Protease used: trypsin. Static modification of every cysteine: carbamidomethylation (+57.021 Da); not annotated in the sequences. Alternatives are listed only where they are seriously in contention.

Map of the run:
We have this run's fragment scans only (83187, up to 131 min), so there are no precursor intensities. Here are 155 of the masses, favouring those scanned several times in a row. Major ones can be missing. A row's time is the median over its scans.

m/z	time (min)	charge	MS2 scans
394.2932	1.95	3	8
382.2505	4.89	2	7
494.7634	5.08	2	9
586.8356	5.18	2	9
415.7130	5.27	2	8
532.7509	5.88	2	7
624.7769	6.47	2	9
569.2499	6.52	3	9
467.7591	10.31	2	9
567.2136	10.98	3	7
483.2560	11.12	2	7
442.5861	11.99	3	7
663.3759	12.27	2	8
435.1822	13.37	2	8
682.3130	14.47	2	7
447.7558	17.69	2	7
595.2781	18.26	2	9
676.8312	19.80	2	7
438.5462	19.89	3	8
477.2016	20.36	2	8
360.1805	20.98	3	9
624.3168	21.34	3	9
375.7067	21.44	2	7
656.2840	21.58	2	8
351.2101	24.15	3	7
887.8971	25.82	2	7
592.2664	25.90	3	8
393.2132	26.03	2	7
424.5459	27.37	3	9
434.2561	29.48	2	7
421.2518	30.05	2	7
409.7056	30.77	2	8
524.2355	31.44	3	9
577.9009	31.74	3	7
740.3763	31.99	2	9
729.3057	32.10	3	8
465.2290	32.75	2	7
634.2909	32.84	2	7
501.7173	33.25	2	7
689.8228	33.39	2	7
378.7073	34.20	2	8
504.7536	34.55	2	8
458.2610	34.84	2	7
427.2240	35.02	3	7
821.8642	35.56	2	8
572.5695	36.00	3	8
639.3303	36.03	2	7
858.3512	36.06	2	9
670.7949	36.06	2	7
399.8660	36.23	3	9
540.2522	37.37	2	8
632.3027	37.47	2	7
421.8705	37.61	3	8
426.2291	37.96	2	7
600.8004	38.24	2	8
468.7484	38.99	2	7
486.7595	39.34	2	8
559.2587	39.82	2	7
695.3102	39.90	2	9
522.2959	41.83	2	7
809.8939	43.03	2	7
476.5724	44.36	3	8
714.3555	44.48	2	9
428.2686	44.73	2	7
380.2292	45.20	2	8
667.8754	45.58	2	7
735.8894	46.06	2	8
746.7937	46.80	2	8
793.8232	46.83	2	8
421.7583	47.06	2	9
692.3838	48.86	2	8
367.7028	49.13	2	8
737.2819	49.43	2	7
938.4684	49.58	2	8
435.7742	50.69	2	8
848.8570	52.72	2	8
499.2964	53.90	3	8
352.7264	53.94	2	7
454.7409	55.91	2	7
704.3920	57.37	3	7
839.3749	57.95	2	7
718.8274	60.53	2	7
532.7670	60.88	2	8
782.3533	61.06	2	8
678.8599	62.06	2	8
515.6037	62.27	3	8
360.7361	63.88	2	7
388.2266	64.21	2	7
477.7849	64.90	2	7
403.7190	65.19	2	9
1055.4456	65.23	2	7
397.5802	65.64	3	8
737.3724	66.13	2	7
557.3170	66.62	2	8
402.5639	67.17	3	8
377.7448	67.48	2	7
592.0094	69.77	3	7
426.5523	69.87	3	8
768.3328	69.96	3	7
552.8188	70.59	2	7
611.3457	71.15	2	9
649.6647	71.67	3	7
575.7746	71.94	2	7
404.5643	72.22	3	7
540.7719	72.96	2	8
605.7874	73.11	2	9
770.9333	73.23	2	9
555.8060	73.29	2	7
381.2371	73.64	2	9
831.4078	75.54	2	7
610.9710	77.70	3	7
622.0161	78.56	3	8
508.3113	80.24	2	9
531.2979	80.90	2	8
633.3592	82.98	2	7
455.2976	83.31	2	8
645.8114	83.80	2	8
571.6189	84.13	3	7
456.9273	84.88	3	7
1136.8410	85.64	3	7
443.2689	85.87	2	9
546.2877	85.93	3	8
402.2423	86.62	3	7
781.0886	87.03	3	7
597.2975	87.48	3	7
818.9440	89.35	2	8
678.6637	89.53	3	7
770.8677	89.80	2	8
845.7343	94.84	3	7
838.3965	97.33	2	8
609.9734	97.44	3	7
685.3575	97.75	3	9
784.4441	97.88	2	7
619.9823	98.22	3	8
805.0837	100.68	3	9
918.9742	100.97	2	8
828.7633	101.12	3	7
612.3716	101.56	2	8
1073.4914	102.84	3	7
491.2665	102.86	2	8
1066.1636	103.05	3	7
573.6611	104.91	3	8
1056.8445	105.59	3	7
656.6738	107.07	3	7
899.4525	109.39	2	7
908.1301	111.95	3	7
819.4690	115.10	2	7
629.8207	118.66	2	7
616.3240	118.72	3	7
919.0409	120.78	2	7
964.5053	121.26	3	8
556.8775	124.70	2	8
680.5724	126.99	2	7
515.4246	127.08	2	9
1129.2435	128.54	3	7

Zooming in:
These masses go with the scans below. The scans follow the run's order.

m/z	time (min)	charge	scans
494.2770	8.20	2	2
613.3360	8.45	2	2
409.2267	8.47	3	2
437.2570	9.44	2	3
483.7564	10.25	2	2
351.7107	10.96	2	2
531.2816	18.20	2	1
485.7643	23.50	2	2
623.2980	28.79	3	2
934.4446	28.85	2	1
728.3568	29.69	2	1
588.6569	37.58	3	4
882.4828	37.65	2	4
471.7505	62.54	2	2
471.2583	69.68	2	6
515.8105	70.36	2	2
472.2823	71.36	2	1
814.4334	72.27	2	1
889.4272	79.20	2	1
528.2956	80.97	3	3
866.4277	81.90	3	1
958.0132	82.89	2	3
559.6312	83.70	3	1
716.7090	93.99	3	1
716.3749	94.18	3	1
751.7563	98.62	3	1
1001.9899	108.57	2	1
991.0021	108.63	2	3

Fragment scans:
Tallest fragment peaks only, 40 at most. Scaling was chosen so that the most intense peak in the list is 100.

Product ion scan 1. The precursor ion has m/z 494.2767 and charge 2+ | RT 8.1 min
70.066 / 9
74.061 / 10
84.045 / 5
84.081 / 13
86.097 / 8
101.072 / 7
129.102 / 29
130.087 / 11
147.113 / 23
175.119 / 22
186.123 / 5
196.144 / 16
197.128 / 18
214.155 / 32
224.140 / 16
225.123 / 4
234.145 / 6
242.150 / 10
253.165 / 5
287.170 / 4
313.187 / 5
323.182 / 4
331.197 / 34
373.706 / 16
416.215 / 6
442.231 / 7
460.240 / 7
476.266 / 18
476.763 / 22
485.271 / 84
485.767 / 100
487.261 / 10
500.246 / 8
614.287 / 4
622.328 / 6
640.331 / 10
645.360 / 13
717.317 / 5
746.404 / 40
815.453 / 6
Best candidate: QLTGKEPSK 0.99
Labelled peaks:
imm P 70.066
imm T 74.061
imm E-H2O 84.045
imm K-NH3 84.081
imm L/I 86.097
a1 101.072
y1-H2O 129.102
y1-NH3 130.087
y1 147.113
int GK 186.123
a2 214.155
b2-H2O 224.140
b2-NH3 225.123
y2 234.145
b2 242.150
int TGK 287.170
y3-H2O 313.187
y6 2+ 323.182
y3 331.197
y7 2+ 373.706
int TGKE 416.215
y4-H2O 442.231
y4 460.240
precursor-H2O 2+ 485.271
precursor-NH3 2+ 485.767
b6-NH3 640.331
y6 645.360
y7 746.404
Probable second peptide in the scan: IRDDNPTR, 2+, precursor 493.75. Ions: y1 175.119, y4 487.261, b4 500.246, b5 614.287, y6 717.317

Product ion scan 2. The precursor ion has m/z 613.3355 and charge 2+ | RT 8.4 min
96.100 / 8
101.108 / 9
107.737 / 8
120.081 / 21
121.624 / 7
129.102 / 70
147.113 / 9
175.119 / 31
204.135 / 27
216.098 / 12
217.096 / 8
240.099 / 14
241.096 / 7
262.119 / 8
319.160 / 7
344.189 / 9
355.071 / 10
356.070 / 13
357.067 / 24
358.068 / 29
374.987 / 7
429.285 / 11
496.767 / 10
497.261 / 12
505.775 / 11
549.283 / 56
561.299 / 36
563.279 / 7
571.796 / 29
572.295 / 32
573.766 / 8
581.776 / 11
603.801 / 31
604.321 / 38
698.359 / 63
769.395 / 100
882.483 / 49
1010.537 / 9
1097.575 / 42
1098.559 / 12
Best candidate: KSQIAHGETVR 0.99
Labelled peaks:
a1 101.108
y1 175.119
int SQ 216.098
b3 344.189
y9-H2O 2+ 496.767
y9-NH3 2+ 497.261
y9 2+ 505.775
y10 2+ 549.283
y5 561.299
precursor-H2O 2+ 604.321
y6 698.359
y7 769.395
y8 882.483
y9 1010.537
y10 1097.575

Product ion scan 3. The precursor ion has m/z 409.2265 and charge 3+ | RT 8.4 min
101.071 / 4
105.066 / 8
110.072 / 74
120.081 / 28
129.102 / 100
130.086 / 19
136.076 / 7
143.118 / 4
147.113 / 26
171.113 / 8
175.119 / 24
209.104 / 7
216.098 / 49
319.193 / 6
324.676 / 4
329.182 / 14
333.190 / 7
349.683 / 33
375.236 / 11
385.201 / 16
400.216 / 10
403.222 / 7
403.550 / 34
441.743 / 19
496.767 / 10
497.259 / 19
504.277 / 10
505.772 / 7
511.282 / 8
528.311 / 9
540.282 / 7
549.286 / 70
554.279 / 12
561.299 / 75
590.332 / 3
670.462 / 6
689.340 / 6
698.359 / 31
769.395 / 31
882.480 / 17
Same neutral mass as scan 2, at another charge and at about the same time. The peaks in common include that scan's y1, y5, y6, y7, y8, y9 2+ and y10 2+.
Best candidate: KSQIAHGETVR 0.99
Labelled peaks:
imm Q 101.071
imm H 110.072
y1 175.119
int AH 209.104
int SQ 216.098
b6-NH3 2+ 324.676
int SQI 329.182
b6 2+ 333.190
y6 2+ 349.683
y3 375.236
y7 2+ 385.201
int SQIA 400.216
precursor-H2O 3+ 403.222
precursor-NH3 3+ 403.550
y8 2+ 441.743
y9-H2O 2+ 496.767
y9-NH3 2+ 497.259
y4 504.277
y9 2+ 505.772
b5-NH3 511.282
b5 528.311
y10-H2O 2+ 540.282
y10 2+ 549.286
y5 561.299
y6 698.359
y7 769.395
y8 882.480

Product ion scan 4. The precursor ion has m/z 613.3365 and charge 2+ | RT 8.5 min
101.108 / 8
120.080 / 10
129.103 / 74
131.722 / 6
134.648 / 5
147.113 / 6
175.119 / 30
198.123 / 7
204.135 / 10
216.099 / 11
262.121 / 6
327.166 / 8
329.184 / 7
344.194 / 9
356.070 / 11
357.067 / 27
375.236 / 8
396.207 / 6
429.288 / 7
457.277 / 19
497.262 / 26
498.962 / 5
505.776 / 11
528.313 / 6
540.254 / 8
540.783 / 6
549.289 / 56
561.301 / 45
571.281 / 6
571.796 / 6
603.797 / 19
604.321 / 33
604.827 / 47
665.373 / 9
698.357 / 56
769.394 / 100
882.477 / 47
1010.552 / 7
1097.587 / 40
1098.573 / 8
Same neutral mass as scan 3, at another charge and at about the same time. The peaks in common include scan 3's y1, y3, y5, y6, y7, y8, y9 2+ and y10 2+.
Best candidate: KSQIAHGETVR 0.99
Labelled peaks:
a1 101.108
y1 175.119
b2-H2O 198.123
int SQ 216.099
b3-NH3 327.166
int SQI 329.184
b3 344.194
y3 375.236
b4 457.277
y9-NH3 2+ 497.262
y9 2+ 505.776
b5 528.313
y10-NH3 2+ 540.783
y10 2+ 549.289
y5 561.301
precursor-NH3 2+ 604.827
b6 665.373
y6 698.357
y7 769.394
y8 882.477
y9 1010.552
y10 1097.587

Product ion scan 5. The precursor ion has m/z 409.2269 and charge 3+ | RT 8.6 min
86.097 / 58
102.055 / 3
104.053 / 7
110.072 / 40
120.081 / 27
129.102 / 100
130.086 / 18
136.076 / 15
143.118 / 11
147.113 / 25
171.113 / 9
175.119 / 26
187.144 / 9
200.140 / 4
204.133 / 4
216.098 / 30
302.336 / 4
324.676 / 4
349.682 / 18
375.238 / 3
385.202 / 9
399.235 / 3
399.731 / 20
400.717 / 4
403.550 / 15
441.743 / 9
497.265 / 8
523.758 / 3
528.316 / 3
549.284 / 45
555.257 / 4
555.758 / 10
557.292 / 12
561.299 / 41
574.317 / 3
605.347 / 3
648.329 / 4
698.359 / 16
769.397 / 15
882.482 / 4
Same neutral mass as scan 4, in a different charge state and at about the same time. Recurring here: scan 4's b5, y1, y3, y5, y6, y7, y8 and y10 2+.
Best candidate: KSQIAHGETVR 0.99
Labelled peaks:
imm L/I 86.097
imm E 102.055
imm H 110.072
y1 175.119
int SQ 216.098
b6-NH3 2+ 324.676
y6 2+ 349.682
y3 375.238
y7 2+ 385.202
precursor-NH3 3+ 403.550
y8 2+ 441.743
y9-NH3 2+ 497.265
b5 528.316
y10 2+ 549.284
y5 561.299
y6 698.359
y7 769.397
y8 882.482

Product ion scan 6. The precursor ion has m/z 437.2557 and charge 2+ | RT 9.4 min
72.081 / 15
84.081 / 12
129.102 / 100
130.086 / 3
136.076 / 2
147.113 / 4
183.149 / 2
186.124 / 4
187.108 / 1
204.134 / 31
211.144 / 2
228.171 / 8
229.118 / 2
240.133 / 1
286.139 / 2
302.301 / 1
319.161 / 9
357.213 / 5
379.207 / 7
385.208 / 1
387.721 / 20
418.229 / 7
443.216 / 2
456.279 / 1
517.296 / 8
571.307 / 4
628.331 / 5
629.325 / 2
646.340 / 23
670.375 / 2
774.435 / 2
Best candidate: VKEVVDGK 0.99
Labelled peaks:
imm V 72.081
imm K-NH3 84.081
y1-H2O 129.102
y1-NH3 130.086
y1 147.113
y2-H2O 186.124
y2-NH3 187.108
y2 204.134
b2-NH3 211.144
b2 228.171
int EV 229.118
y3 319.161
b3 357.213
y7-NH3 2+ 379.207
y7 2+ 387.721
y4 418.229
int EVVD 443.216
b4 456.279
y5 517.296
y6-H2O 628.331
y6 646.340
b6 670.375
y7 774.435

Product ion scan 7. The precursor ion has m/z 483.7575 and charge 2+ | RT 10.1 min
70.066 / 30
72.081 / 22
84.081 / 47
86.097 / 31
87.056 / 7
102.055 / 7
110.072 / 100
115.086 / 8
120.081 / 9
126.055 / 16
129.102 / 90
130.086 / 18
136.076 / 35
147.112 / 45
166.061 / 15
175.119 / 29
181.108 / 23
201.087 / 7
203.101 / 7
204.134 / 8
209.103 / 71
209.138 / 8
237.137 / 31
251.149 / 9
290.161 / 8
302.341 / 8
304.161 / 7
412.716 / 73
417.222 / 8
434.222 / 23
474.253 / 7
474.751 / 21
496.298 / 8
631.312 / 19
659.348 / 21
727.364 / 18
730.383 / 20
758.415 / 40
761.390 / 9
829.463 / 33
Best candidate: HAVLENQR 0.98
Labelled peaks:
imm V 72.081
imm L/I 86.097
imm N 87.056
imm E 102.055
imm H 110.072
y1 175.119
a2 181.108
b2 209.103
b3-H2O 290.161
y3 417.222
precursor-H2O 2+ 474.751
y5 659.348
y6 758.415
y7 829.463

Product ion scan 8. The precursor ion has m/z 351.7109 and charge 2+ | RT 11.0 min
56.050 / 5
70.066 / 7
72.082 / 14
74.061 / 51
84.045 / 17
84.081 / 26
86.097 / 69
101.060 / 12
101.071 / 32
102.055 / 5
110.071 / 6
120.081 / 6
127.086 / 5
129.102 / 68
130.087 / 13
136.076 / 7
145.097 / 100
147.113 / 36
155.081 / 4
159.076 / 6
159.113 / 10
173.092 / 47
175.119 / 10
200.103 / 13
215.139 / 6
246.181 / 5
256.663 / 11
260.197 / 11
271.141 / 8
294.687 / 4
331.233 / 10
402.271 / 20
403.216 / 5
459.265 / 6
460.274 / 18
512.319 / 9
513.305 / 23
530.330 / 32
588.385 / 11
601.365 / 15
Best candidate: TAQAALK 0.99
Labelled peaks:
a1 74.061
imm Q-NH3 84.045
imm K-NH3 84.081
imm L/I 86.097
imm Q 101.071
y1-H2O 129.102
y1-NH3 130.087
a2 145.097
y1 147.113
b2-H2O 155.081
b2 173.092
int AQ 200.103
y2 260.197
int AQA 271.141
y3 331.233
y4 402.271
y5-NH3 513.305
y5 530.330
y6 601.365

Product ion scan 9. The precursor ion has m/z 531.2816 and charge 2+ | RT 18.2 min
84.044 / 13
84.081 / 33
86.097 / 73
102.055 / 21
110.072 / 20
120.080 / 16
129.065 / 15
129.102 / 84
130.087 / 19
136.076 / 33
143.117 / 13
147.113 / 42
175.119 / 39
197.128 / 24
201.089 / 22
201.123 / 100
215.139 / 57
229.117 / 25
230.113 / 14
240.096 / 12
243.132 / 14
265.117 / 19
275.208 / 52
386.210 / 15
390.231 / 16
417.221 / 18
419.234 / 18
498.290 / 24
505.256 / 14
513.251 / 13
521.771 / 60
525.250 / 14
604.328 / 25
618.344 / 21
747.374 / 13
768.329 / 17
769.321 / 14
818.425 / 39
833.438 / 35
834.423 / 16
Best candidate: DITQVDDKK 0.85
Labelled peaks:
imm Q-NH3 84.044
imm K-NH3 84.081
imm L/I 86.097
y1-H2O 129.102
y1-NH3 130.087
y1 147.113
a2 201.123
b2 229.117
y2 275.208
y3 390.231
y7 2+ 417.221
y4 505.256
y5 604.328
y7 833.438

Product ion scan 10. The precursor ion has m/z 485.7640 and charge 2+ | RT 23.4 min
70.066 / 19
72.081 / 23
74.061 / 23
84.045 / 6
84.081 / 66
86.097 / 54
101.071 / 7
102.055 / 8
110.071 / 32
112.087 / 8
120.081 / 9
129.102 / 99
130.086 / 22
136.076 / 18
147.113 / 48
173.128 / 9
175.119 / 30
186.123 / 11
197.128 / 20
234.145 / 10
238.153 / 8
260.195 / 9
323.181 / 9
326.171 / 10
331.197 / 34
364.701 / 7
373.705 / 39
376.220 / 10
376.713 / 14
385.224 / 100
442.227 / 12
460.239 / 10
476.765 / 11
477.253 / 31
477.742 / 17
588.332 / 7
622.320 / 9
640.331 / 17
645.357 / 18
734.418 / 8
Relative to scan 1, the neutral mass is about 17.03 Da lighter. Recurring here: that scan's y1, y2, y3, y4, y6, y6 2+ and y7 2+.
Best candidate: [Gln->pyro-Glu]-QLTGKEPSK 0.99
Labelled peaks:
imm P 70.066
imm T 74.061
a1 84.045
imm K-NH3 84.081
imm L/I 86.097
imm Q 101.071
imm E 102.055
y1-H2O 129.102
y1-NH3 130.086
y1 147.113
int GK 186.123
a2 197.128
y2 234.145
y6 2+ 323.181
b3 326.171
y3 331.197
y7-H2O 2+ 364.701
y7 2+ 373.705
y4-H2O 442.227
y4 460.239
precursor-NH3 2+ 477.253
y5 588.332
b6-H2O 622.320
b6 640.331
y6 645.357

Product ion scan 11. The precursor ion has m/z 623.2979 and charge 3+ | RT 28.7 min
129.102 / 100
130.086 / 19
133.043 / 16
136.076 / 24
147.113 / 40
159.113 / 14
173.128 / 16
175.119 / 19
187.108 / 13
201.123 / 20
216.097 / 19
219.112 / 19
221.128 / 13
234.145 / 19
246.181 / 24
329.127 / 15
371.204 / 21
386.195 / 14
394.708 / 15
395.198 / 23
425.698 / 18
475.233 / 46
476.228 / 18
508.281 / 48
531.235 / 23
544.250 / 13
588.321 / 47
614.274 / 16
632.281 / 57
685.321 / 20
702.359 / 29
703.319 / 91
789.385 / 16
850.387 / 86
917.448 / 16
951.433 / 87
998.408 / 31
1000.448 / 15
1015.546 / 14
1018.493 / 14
Best candidate: KCSVINSQTFATCHSK 0.99
Labelled peaks:
y1-H2O 129.102
y1-NH3 130.086
imm C(cam) 133.043
y1 147.113
int SV-CO 159.113
int SV 187.108
int SQ 216.097
int FA 219.112
y2 234.145
y3 371.204
b7-H2O 2+ 386.195
b7 2+ 395.198
y7 2+ 425.698
b4 475.233
y4 531.235
b5 588.321
y5-H2O 614.274
y5 632.281
b6 702.359
y6 703.319
b7 789.385
y7 850.387
b8 917.448
y8 951.433
b9 1018.493

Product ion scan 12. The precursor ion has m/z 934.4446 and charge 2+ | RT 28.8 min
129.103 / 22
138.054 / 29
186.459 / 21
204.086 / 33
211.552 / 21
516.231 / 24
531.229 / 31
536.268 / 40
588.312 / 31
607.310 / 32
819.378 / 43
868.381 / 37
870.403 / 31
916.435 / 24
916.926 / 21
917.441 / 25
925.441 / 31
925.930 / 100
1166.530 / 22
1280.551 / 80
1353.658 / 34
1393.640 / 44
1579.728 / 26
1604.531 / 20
The same neutral mass as scan 11, at another charge and at about the same time. Shared peaks include that scan's b5, b8 and y4.
Best candidate: KCSVINSQTFATCHSK 0.90
Labelled peaks:
y4 531.229
b5 588.312
b8 917.441
precursor-H2O 2+ 925.441
precursor-NH3 2+ 925.930
y10 1166.530
y11 1280.551
y12 1393.640
y14 1579.728

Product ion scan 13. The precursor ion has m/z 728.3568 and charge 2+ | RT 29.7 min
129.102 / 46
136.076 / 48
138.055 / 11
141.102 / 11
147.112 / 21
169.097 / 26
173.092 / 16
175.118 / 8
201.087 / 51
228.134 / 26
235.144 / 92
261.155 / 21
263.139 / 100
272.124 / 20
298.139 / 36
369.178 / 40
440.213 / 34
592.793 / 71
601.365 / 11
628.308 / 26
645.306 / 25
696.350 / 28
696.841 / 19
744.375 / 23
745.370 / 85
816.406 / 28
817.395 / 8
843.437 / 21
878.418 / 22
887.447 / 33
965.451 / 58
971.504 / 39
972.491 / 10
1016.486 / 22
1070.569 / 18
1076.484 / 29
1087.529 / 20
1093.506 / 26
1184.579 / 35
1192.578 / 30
Best candidate: AEAPAEAAPAAETKE 0.90
Labelled peaks:
a2 173.092
b2 201.087
b3 272.124
int EAP 298.139
b4 369.178
b5 440.213
y12 2+ 592.793
y13 2+ 628.308
y7 745.370
y8 816.406
y9 887.447
y10 1016.486
y11 1087.529
y12 1184.579

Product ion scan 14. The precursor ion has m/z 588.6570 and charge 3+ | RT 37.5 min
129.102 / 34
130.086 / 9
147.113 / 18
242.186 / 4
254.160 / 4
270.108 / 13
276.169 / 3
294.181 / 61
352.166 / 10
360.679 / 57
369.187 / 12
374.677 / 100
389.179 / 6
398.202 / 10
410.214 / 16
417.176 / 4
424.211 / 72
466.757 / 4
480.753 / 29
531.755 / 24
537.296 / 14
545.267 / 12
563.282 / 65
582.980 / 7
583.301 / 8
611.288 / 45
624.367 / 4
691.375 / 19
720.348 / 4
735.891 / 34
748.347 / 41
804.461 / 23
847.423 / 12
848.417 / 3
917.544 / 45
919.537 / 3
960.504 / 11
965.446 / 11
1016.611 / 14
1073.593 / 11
Best candidate: RPDNQHVILKPGDFK 0.99
Labelled peaks:
y1-H2O 129.102
y1-NH3 130.086
y1 147.113
int LK 242.186
b2 254.160
int PGD 270.108
y2-H2O 276.169
y2 294.181
b3 369.187
b6 2+ 374.677
int KPGD 398.202
int PGDF 417.176
b7 2+ 424.211
b8 2+ 480.753
b9 2+ 537.296
y5-H2O 545.267
y5 563.282
precursor-NH3 3+ 582.980
b5 611.288
y6 691.375
a6 720.348
b13 2+ 735.891
b6 748.347
y7 804.461
b7 847.423
y8 917.544
b8 960.504
y9 1016.611

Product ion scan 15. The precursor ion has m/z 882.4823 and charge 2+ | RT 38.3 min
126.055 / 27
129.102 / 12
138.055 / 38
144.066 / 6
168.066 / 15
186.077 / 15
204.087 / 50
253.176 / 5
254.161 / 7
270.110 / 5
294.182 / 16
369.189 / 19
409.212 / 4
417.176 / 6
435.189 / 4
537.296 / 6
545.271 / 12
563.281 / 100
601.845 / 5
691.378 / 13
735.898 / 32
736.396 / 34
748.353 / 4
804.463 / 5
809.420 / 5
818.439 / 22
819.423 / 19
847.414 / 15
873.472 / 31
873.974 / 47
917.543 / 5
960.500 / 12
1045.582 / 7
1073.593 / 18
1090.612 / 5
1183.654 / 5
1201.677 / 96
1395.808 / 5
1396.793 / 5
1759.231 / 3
The same neutral mass as scan 14, in a different charge state. Recurring here: that scan's b8, b9 2+, b13 2+, y2, y5, y6, y7 and y8.
Best candidate: RPDNQHVILKPGDFK 0.99
Labelled peaks:
y1-H2O 129.102
b2 254.161
int PGD 270.110
y2 294.182
b3 369.189
y3 409.212
int PGDF 417.176
b9 2+ 537.296
y5-H2O 545.271
y5 563.281
y6 691.378
b13 2+ 735.898
b13 2+ 13C 736.396
b6 748.353
y7 804.463
b14 2+ 809.420
a7 819.423
b7 847.414
precursor-H2O 2+ 873.472
precursor-NH3 2+ 873.974
y8 917.543
b8 960.500
b9 1073.593
b10-H2O 1183.654
b10 1201.677

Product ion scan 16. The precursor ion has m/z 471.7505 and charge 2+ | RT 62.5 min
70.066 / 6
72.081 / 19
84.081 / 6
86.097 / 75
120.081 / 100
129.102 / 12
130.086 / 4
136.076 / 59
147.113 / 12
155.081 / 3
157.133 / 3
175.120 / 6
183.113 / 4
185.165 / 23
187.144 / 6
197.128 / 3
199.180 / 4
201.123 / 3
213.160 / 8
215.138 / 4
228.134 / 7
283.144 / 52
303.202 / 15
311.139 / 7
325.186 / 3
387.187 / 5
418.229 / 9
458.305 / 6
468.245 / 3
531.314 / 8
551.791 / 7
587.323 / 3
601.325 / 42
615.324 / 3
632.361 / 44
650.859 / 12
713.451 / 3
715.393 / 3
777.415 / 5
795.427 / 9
Best candidate: FYTIDGVK 0.99
Labelled peaks:
imm V 72.081
imm K-NH3 84.081
imm L/I 86.097
imm F 120.081
y1-H2O 129.102
y1-NH3 130.086
imm Y 136.076
y1 147.113
int TI-CO 187.144
int TI-H2O 197.128
int TI 215.138
a2 283.144
y3 303.202
b2 311.139
int TIDG 387.187
y4 418.229
y5 531.314
y6 632.361
y7-H2O 777.415
y7 795.427

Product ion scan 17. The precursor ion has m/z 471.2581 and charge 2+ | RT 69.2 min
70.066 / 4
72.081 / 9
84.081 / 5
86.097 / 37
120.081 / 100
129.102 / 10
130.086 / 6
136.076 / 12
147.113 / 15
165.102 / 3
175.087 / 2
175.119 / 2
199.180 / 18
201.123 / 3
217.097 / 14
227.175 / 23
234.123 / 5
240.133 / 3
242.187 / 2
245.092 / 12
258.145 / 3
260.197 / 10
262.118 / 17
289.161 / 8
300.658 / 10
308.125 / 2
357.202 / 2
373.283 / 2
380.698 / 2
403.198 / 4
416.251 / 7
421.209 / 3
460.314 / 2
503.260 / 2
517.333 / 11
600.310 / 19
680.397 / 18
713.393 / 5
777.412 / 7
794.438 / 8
Best candidate: FNYGSIIK 0.99
Labelled peaks:
imm K-NH3 84.081
imm L/I 86.097
imm F 120.081
y1-H2O 129.102
y1-NH3 130.086
imm Y 136.076
y1 147.113
int II-CO 199.180
int SI 201.123
int II 227.175
a2 234.123
int GSI-H2O 240.133
y2-H2O 242.187
b2-NH3 245.092
int GSI 258.145
y2 260.197
b2 262.118
int YGS 308.125
y3 373.283
int YGSI 421.209
y4 460.314
y5 517.333
y6 680.397
y7-NH3 777.412
y7 794.438

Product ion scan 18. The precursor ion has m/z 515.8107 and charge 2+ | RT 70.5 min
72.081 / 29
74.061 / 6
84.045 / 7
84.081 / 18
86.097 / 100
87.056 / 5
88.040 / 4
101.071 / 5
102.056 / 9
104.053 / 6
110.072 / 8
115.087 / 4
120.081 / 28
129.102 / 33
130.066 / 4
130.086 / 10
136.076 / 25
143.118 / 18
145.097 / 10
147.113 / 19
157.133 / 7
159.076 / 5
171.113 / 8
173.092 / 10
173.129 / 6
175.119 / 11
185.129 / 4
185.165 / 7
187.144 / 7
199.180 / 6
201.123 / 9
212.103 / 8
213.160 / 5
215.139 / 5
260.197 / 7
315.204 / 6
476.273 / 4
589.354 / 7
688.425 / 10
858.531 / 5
Best candidate: TIQVLSELK 0.95
Labelled peaks:
imm V 72.081
a1 74.061
imm E-H2O 84.045
imm K-NH3 84.081
imm L/I 86.097
imm Q 101.071
imm E 102.056
y1-H2O 129.102
y1-NH3 130.086
y1 147.113
int LS-CO 173.129
int VL-CO 185.165
a2 187.144
int LS 201.123
int VL 213.160
b2 215.139
y2 260.197
a3 315.204
y4 476.273
y5 589.354
y6 688.425

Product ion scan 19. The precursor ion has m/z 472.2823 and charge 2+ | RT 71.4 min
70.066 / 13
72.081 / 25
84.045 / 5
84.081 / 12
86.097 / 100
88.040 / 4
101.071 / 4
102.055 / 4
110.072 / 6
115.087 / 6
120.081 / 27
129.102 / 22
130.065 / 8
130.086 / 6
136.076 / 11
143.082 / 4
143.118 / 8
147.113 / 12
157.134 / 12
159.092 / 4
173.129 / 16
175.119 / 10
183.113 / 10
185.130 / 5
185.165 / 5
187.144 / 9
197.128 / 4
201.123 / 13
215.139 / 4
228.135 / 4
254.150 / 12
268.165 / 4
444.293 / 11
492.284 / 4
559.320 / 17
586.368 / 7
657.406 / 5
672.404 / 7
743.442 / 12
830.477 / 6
Best candidate: LSAIDGVLR 0.99
Labelled peaks:
imm V 72.081
imm L/I 86.097
imm D 88.040
int AI-CO 157.134
a2 173.129
y1 175.119
b2-H2O 183.113
int AI 185.130
b2 201.123
b3-H2O 254.150
y4 444.293
y5 559.320
y6 672.404
y7 743.442
y8 830.477

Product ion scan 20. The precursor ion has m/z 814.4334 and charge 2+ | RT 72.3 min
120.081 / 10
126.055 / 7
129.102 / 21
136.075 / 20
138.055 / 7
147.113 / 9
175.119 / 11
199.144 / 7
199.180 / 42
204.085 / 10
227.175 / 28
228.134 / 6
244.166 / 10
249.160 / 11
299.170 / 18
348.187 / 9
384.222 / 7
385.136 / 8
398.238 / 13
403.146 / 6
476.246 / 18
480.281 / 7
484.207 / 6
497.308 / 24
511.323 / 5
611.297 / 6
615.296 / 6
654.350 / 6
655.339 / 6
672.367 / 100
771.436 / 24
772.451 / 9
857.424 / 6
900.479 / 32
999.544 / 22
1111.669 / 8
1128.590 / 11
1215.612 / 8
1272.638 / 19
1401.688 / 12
Best candidate: LLEGSEVEVPVGANSK 0.99
Labelled peaks:
y1-H2O 129.102
y1 147.113
a2 199.180
b2 227.175
int VGA 228.134
y3 348.187
int EGSE 403.146
y5 476.246
b6-H2O 611.297
y7-H2O 654.350
y7-NH3 655.339
y7 672.367
y8 771.436
b8 857.424
y9 900.479
y10 999.544
y11 1128.590
y12 1215.612
y13 1272.638
y14 1401.688

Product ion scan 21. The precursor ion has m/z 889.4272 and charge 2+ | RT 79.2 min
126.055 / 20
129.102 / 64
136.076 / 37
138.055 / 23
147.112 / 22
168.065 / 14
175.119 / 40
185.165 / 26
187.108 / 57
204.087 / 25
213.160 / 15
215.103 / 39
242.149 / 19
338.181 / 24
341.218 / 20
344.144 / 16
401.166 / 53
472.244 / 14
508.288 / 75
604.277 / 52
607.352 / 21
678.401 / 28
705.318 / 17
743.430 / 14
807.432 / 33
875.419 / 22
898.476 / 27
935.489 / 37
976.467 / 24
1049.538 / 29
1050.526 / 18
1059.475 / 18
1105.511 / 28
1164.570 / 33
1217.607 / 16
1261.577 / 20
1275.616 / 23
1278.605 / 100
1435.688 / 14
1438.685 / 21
Best candidate: DVEGVNDNGAEAVGLYR 0.90
Labelled peaks:
imm Y 136.076
y1 175.119
a2 187.108
b2 215.103
y2 338.181
int AVGL 341.218
b3 344.144
b4 401.166
y4 508.288
y5 607.352
y6 678.401
y7 807.432
y9 935.489
y10 1049.538
y11 1164.570
y12-NH3 1261.577
y12 1278.605

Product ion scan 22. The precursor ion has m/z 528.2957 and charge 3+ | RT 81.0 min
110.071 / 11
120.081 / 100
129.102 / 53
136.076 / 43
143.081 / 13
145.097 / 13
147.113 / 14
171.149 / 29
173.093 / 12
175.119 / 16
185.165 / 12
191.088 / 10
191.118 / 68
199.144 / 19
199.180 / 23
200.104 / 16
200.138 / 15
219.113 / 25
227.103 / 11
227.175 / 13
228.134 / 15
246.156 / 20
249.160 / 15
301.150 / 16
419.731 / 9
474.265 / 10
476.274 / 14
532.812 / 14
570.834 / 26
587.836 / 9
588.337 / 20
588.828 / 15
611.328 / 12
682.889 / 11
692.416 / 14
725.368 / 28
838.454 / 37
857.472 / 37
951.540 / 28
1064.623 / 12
Best candidate: AFTAQIIINHVEAR 0.99
Labelled peaks:
imm H 110.071
imm F 120.081
int TA-CO 145.097
int TA 173.093
y1 175.119
a2 191.118
int II-CO 199.180
int AQ 200.104
int IN-CO 200.138
b2 219.113
int II 227.175
int IN 228.134
y2 246.156
int TAQ 301.150
y7 2+ 419.731
y4 474.265
y8 2+ 476.274
y9 2+ 532.812
y10-H2O 2+ 587.836
y10-NH3 2+ 588.337
y5 611.328
y12 2+ 682.889
y6 725.368
y7 838.454
y8 951.540
y9 1064.623

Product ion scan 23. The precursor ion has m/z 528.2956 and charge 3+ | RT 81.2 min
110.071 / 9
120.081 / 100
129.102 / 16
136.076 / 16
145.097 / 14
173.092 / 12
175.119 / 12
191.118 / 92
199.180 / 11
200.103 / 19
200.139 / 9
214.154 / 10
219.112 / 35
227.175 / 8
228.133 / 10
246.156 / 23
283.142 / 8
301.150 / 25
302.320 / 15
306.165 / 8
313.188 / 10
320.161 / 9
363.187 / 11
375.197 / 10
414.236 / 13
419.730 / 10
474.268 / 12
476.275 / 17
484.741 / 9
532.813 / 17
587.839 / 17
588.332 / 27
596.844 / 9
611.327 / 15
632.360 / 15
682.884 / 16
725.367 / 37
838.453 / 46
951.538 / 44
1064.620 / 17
The same precursor as scan 22 and at about the same time. Recurring here: scan 22's y6, y7, y7 2+, y8, y8 2+, y9, y9 2+ and y12 2+.
Best candidate: AFTAQIIINHVEAR 0.99
Labelled peaks:
imm H 110.071
imm F 120.081
int TA-CO 145.097
int TA 173.092
y1 175.119
a2 191.118
int II-CO 199.180
int AQ 200.103
int IN-CO 200.139
b2 219.112
int II 227.175
int IN 228.133
y2 246.156
int TAQ-H2O 283.142
int TAQ 301.150
y5 2+ 306.165
int AQI 313.188
b3 320.161
y6 2+ 363.187
y3 375.197
int TAQI 414.236
y7 2+ 419.730
y4 474.268
y8 2+ 476.275
y9 2+ 532.813
y10-H2O 2+ 587.839
y10-NH3 2+ 588.332
y10 2+ 596.844
y5 611.327
y11 2+ 632.360
y12 2+ 682.884
y6 725.367
y7 838.453
y8 951.538
y9 1064.620

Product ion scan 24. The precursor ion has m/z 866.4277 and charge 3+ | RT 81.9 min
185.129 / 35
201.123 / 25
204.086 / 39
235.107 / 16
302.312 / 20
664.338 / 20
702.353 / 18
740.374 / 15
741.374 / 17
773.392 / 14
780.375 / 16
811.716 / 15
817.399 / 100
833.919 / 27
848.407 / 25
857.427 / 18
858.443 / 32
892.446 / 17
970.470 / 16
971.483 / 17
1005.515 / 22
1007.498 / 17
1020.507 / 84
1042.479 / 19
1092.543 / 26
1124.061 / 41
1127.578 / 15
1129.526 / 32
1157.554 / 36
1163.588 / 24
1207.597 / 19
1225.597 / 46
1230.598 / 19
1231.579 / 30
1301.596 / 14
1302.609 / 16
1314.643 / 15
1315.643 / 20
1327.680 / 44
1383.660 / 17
Best candidate: IAVGGCPNNCVKPNLNDMGIIGQR 0.60
Labelled peaks:
b2 185.129
y12 2+ 664.338
y18 2+ 1020.507
y21 2+ 1157.554
y12 1327.680

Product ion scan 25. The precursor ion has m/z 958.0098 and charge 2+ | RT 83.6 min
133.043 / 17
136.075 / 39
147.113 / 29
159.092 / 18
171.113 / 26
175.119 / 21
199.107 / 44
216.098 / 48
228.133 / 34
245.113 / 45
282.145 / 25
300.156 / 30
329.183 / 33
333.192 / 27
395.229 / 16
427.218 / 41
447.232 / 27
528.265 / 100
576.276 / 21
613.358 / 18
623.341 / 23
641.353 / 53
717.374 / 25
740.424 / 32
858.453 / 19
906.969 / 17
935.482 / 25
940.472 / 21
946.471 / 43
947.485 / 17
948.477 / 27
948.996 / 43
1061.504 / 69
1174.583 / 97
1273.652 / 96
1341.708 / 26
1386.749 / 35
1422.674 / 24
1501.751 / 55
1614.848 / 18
Best candidate: EGLLSVALQGAELEGNWK as its M+1 isotope 0.55
Labelled peaks:
y1 147.113
imm W 159.092
b3-H2O 282.145
b3 300.156
y2 333.192
b4-H2O 395.229
y3 447.232
y8 946.471
precursor-NH3 2+ 948.996
y14 1501.751
y15 1614.848

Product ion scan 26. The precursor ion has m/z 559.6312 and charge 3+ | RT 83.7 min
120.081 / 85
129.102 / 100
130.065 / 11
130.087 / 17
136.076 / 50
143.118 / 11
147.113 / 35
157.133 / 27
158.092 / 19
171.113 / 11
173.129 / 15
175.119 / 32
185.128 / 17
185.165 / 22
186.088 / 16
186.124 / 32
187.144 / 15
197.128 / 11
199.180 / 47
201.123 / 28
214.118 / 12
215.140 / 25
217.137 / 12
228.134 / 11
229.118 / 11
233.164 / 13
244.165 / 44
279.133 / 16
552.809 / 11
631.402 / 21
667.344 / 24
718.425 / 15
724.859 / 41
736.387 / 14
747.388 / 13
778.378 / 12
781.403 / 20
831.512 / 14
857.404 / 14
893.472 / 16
Best candidate: GKEILDHFSEYLPK as its M+1 isotope 0.75
Labelled peaks:
imm F 120.081
y1-H2O 129.102
y1-NH3 130.087
imm Y 136.076
y1 147.113
b2 186.124
y2 244.165
y6 736.387

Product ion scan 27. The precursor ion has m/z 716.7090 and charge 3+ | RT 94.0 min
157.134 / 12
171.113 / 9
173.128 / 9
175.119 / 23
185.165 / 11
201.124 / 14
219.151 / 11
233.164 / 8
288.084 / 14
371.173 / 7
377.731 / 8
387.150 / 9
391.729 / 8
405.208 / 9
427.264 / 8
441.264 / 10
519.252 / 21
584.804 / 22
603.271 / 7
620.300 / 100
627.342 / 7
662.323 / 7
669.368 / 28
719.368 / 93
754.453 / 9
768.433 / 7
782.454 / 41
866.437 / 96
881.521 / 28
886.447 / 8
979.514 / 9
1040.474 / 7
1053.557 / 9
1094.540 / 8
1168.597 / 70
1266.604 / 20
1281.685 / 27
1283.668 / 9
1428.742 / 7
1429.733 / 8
Best candidate: LGDRVQLVGDDLFVTNTER as its M+1 isotope 0.99
Labelled peaks:
b2 171.113
int VT-CO 173.128
y1 175.119
int VT 201.124
int GDD 288.084
int VGDD 387.150
b7 2+ 391.729
y3 405.208
b8 2+ 441.264
y4 519.252
b11 2+ 584.804
y5-NH3 603.271
y5 620.300
b6 669.368
y6 719.368
a7 754.453
b7 782.454
y7 866.437
b8 881.521
y8 979.514
b10 1053.557
y9 1094.540
b11 1168.597
y11 1266.604
b12 1281.685
b13 1428.742
b13 13C 1429.733

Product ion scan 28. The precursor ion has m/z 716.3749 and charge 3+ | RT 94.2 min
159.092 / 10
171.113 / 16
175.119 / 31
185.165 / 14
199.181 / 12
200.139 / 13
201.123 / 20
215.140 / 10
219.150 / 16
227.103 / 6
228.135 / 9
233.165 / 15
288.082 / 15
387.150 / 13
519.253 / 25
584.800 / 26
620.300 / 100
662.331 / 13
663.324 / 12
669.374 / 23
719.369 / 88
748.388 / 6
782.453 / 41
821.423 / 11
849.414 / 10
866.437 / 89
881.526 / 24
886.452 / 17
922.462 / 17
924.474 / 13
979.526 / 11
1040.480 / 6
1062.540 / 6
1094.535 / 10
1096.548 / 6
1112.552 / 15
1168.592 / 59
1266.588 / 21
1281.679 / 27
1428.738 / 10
Best candidate: LGDRVQLVGDDLFVTNTER 0.99
Labelled peaks:
b2 171.113
y1 175.119
int VQ-CO 200.139
int VT 201.123
int VQ 228.135
int GDD 288.082
int VGDD 387.150
y4 519.253
b11 2+ 584.800
y5 620.300
b6 669.374
y6 719.369
b7 782.453
y7-NH3 849.414
y7 866.437
b8 881.526
y8 979.526
y9 1094.535
b11 1168.592
y11 1266.588
b12 1281.679
b13 1428.738

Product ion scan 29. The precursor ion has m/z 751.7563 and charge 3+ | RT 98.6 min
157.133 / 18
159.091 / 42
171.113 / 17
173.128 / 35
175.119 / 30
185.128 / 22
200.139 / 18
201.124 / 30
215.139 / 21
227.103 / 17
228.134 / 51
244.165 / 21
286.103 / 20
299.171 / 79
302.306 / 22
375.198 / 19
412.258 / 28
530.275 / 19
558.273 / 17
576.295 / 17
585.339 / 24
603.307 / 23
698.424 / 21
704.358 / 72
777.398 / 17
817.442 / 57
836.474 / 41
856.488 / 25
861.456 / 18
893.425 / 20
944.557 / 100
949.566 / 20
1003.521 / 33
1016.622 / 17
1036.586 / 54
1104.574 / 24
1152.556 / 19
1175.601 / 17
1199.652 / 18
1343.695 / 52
Best candidate: INAIIAGKQPAATWLTLDEAR as its M+1 isotope 0.99
Labelled peaks:
int AI-CO 157.133
imm W 159.091
y1 175.119
int AI 185.128
a2 200.139
int LT 215.139
b2 228.134
b3 299.171
y3 375.198
b4 412.258
y5 603.307
y6 704.358
y7 817.442
y8 1003.521
y9 1104.574
y10 1175.601
y12 1343.695

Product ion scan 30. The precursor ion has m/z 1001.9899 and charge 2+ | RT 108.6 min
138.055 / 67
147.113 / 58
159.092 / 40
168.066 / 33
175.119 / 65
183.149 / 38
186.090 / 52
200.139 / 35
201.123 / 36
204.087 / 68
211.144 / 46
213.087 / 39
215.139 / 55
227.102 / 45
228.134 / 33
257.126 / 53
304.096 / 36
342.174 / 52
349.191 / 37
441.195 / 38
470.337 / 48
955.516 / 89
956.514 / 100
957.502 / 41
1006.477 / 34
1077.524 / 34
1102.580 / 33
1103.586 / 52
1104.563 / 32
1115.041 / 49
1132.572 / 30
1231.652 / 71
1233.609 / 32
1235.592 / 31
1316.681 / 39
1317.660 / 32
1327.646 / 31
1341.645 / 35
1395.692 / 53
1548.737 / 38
Best candidate: VNQIGTLTETFDAIEMAK + a sodium ion in place of a proton (+21.982 Da) (site open) 0.40
Labelled peaks:
y1 147.113
y2-H2O 200.139
y2-NH3 201.123
b3 342.174
y3 349.191
b9 956.514
b12 1341.645
y14 1548.737

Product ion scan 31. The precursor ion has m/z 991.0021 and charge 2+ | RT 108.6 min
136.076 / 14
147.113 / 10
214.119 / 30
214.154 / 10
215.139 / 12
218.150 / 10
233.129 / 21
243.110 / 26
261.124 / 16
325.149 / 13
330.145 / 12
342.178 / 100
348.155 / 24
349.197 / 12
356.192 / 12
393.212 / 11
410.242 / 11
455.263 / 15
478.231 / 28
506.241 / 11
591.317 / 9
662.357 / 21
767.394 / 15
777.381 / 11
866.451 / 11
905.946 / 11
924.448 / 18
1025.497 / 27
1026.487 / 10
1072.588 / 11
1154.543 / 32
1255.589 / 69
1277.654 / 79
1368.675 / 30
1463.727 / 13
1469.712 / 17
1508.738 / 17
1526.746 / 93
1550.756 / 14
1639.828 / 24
Best candidate: VNQIGTLTETFDAIEMAK 0.99
Labelled peaks:
y1 147.113
b2 214.119
int TL 215.139
y2 218.150
int NQ 243.110
b3-NH3 325.149
b3 342.178
int NQI 356.192
b4 455.263
y4 478.231
y5 591.317
y6 662.357
y7 777.381
y8 924.448
y9 1025.497
y10 1154.543
y11 1255.589
y12 1368.675
y13 1469.712
y14-H2O 1508.738
y14 1526.746
y15 1639.828

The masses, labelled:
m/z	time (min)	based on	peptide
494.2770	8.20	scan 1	QLTGKEPSK
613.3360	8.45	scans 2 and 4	KSQIAHGETVR
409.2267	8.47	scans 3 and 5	KSQIAHGETVR
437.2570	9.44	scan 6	VKEVVDGK
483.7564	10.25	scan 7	HAVLENQR
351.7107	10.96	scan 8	TAQAALK
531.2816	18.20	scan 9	DITQVDDKK
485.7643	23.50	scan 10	[Gln->pyro-Glu]-QLTGKEPSK
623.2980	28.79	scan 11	KCSVINSQTFATCHSK
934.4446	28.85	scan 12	KCSVINSQTFATCHSK
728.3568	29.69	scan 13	AEAPAEAAPAAETKE
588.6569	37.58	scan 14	RPDNQHVILKPGDFK
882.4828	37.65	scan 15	RPDNQHVILKPGDFK
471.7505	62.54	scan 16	FYTIDGVK
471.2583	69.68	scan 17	FNYGSIIK
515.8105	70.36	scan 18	TIQVLSELK
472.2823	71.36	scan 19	LSAIDGVLR
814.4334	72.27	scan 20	LLEGSEVEVPVGANSK
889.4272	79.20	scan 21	DVEGVNDNGAEAVGLYR
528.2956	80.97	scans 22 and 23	AFTAQIIINHVEAR
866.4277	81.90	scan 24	IAVGGCPNNCVKPNLNDMGIIGQR (uncertain)
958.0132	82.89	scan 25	EGLLSVALQGAELEGNWK as its M+1 isotope (uncertain)
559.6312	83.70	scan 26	GKEILDHFSEYLPK as its M+1 isotope (uncertain)
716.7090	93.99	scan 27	LGDRVQLVGDDLFVTNTER as its M+1 isotope
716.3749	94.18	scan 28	LGDRVQLVGDDLFVTNTER
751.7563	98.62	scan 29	INAIIAGKQPAATWLTLDEAR as its M+1 isotope
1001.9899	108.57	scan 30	VNQIGTLTETFDAIEMAK with a sodium ion in place of a proton (+21.982 Da); the site is not settled (only a guess)
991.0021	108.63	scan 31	VNQIGTLTETFDAIEMAK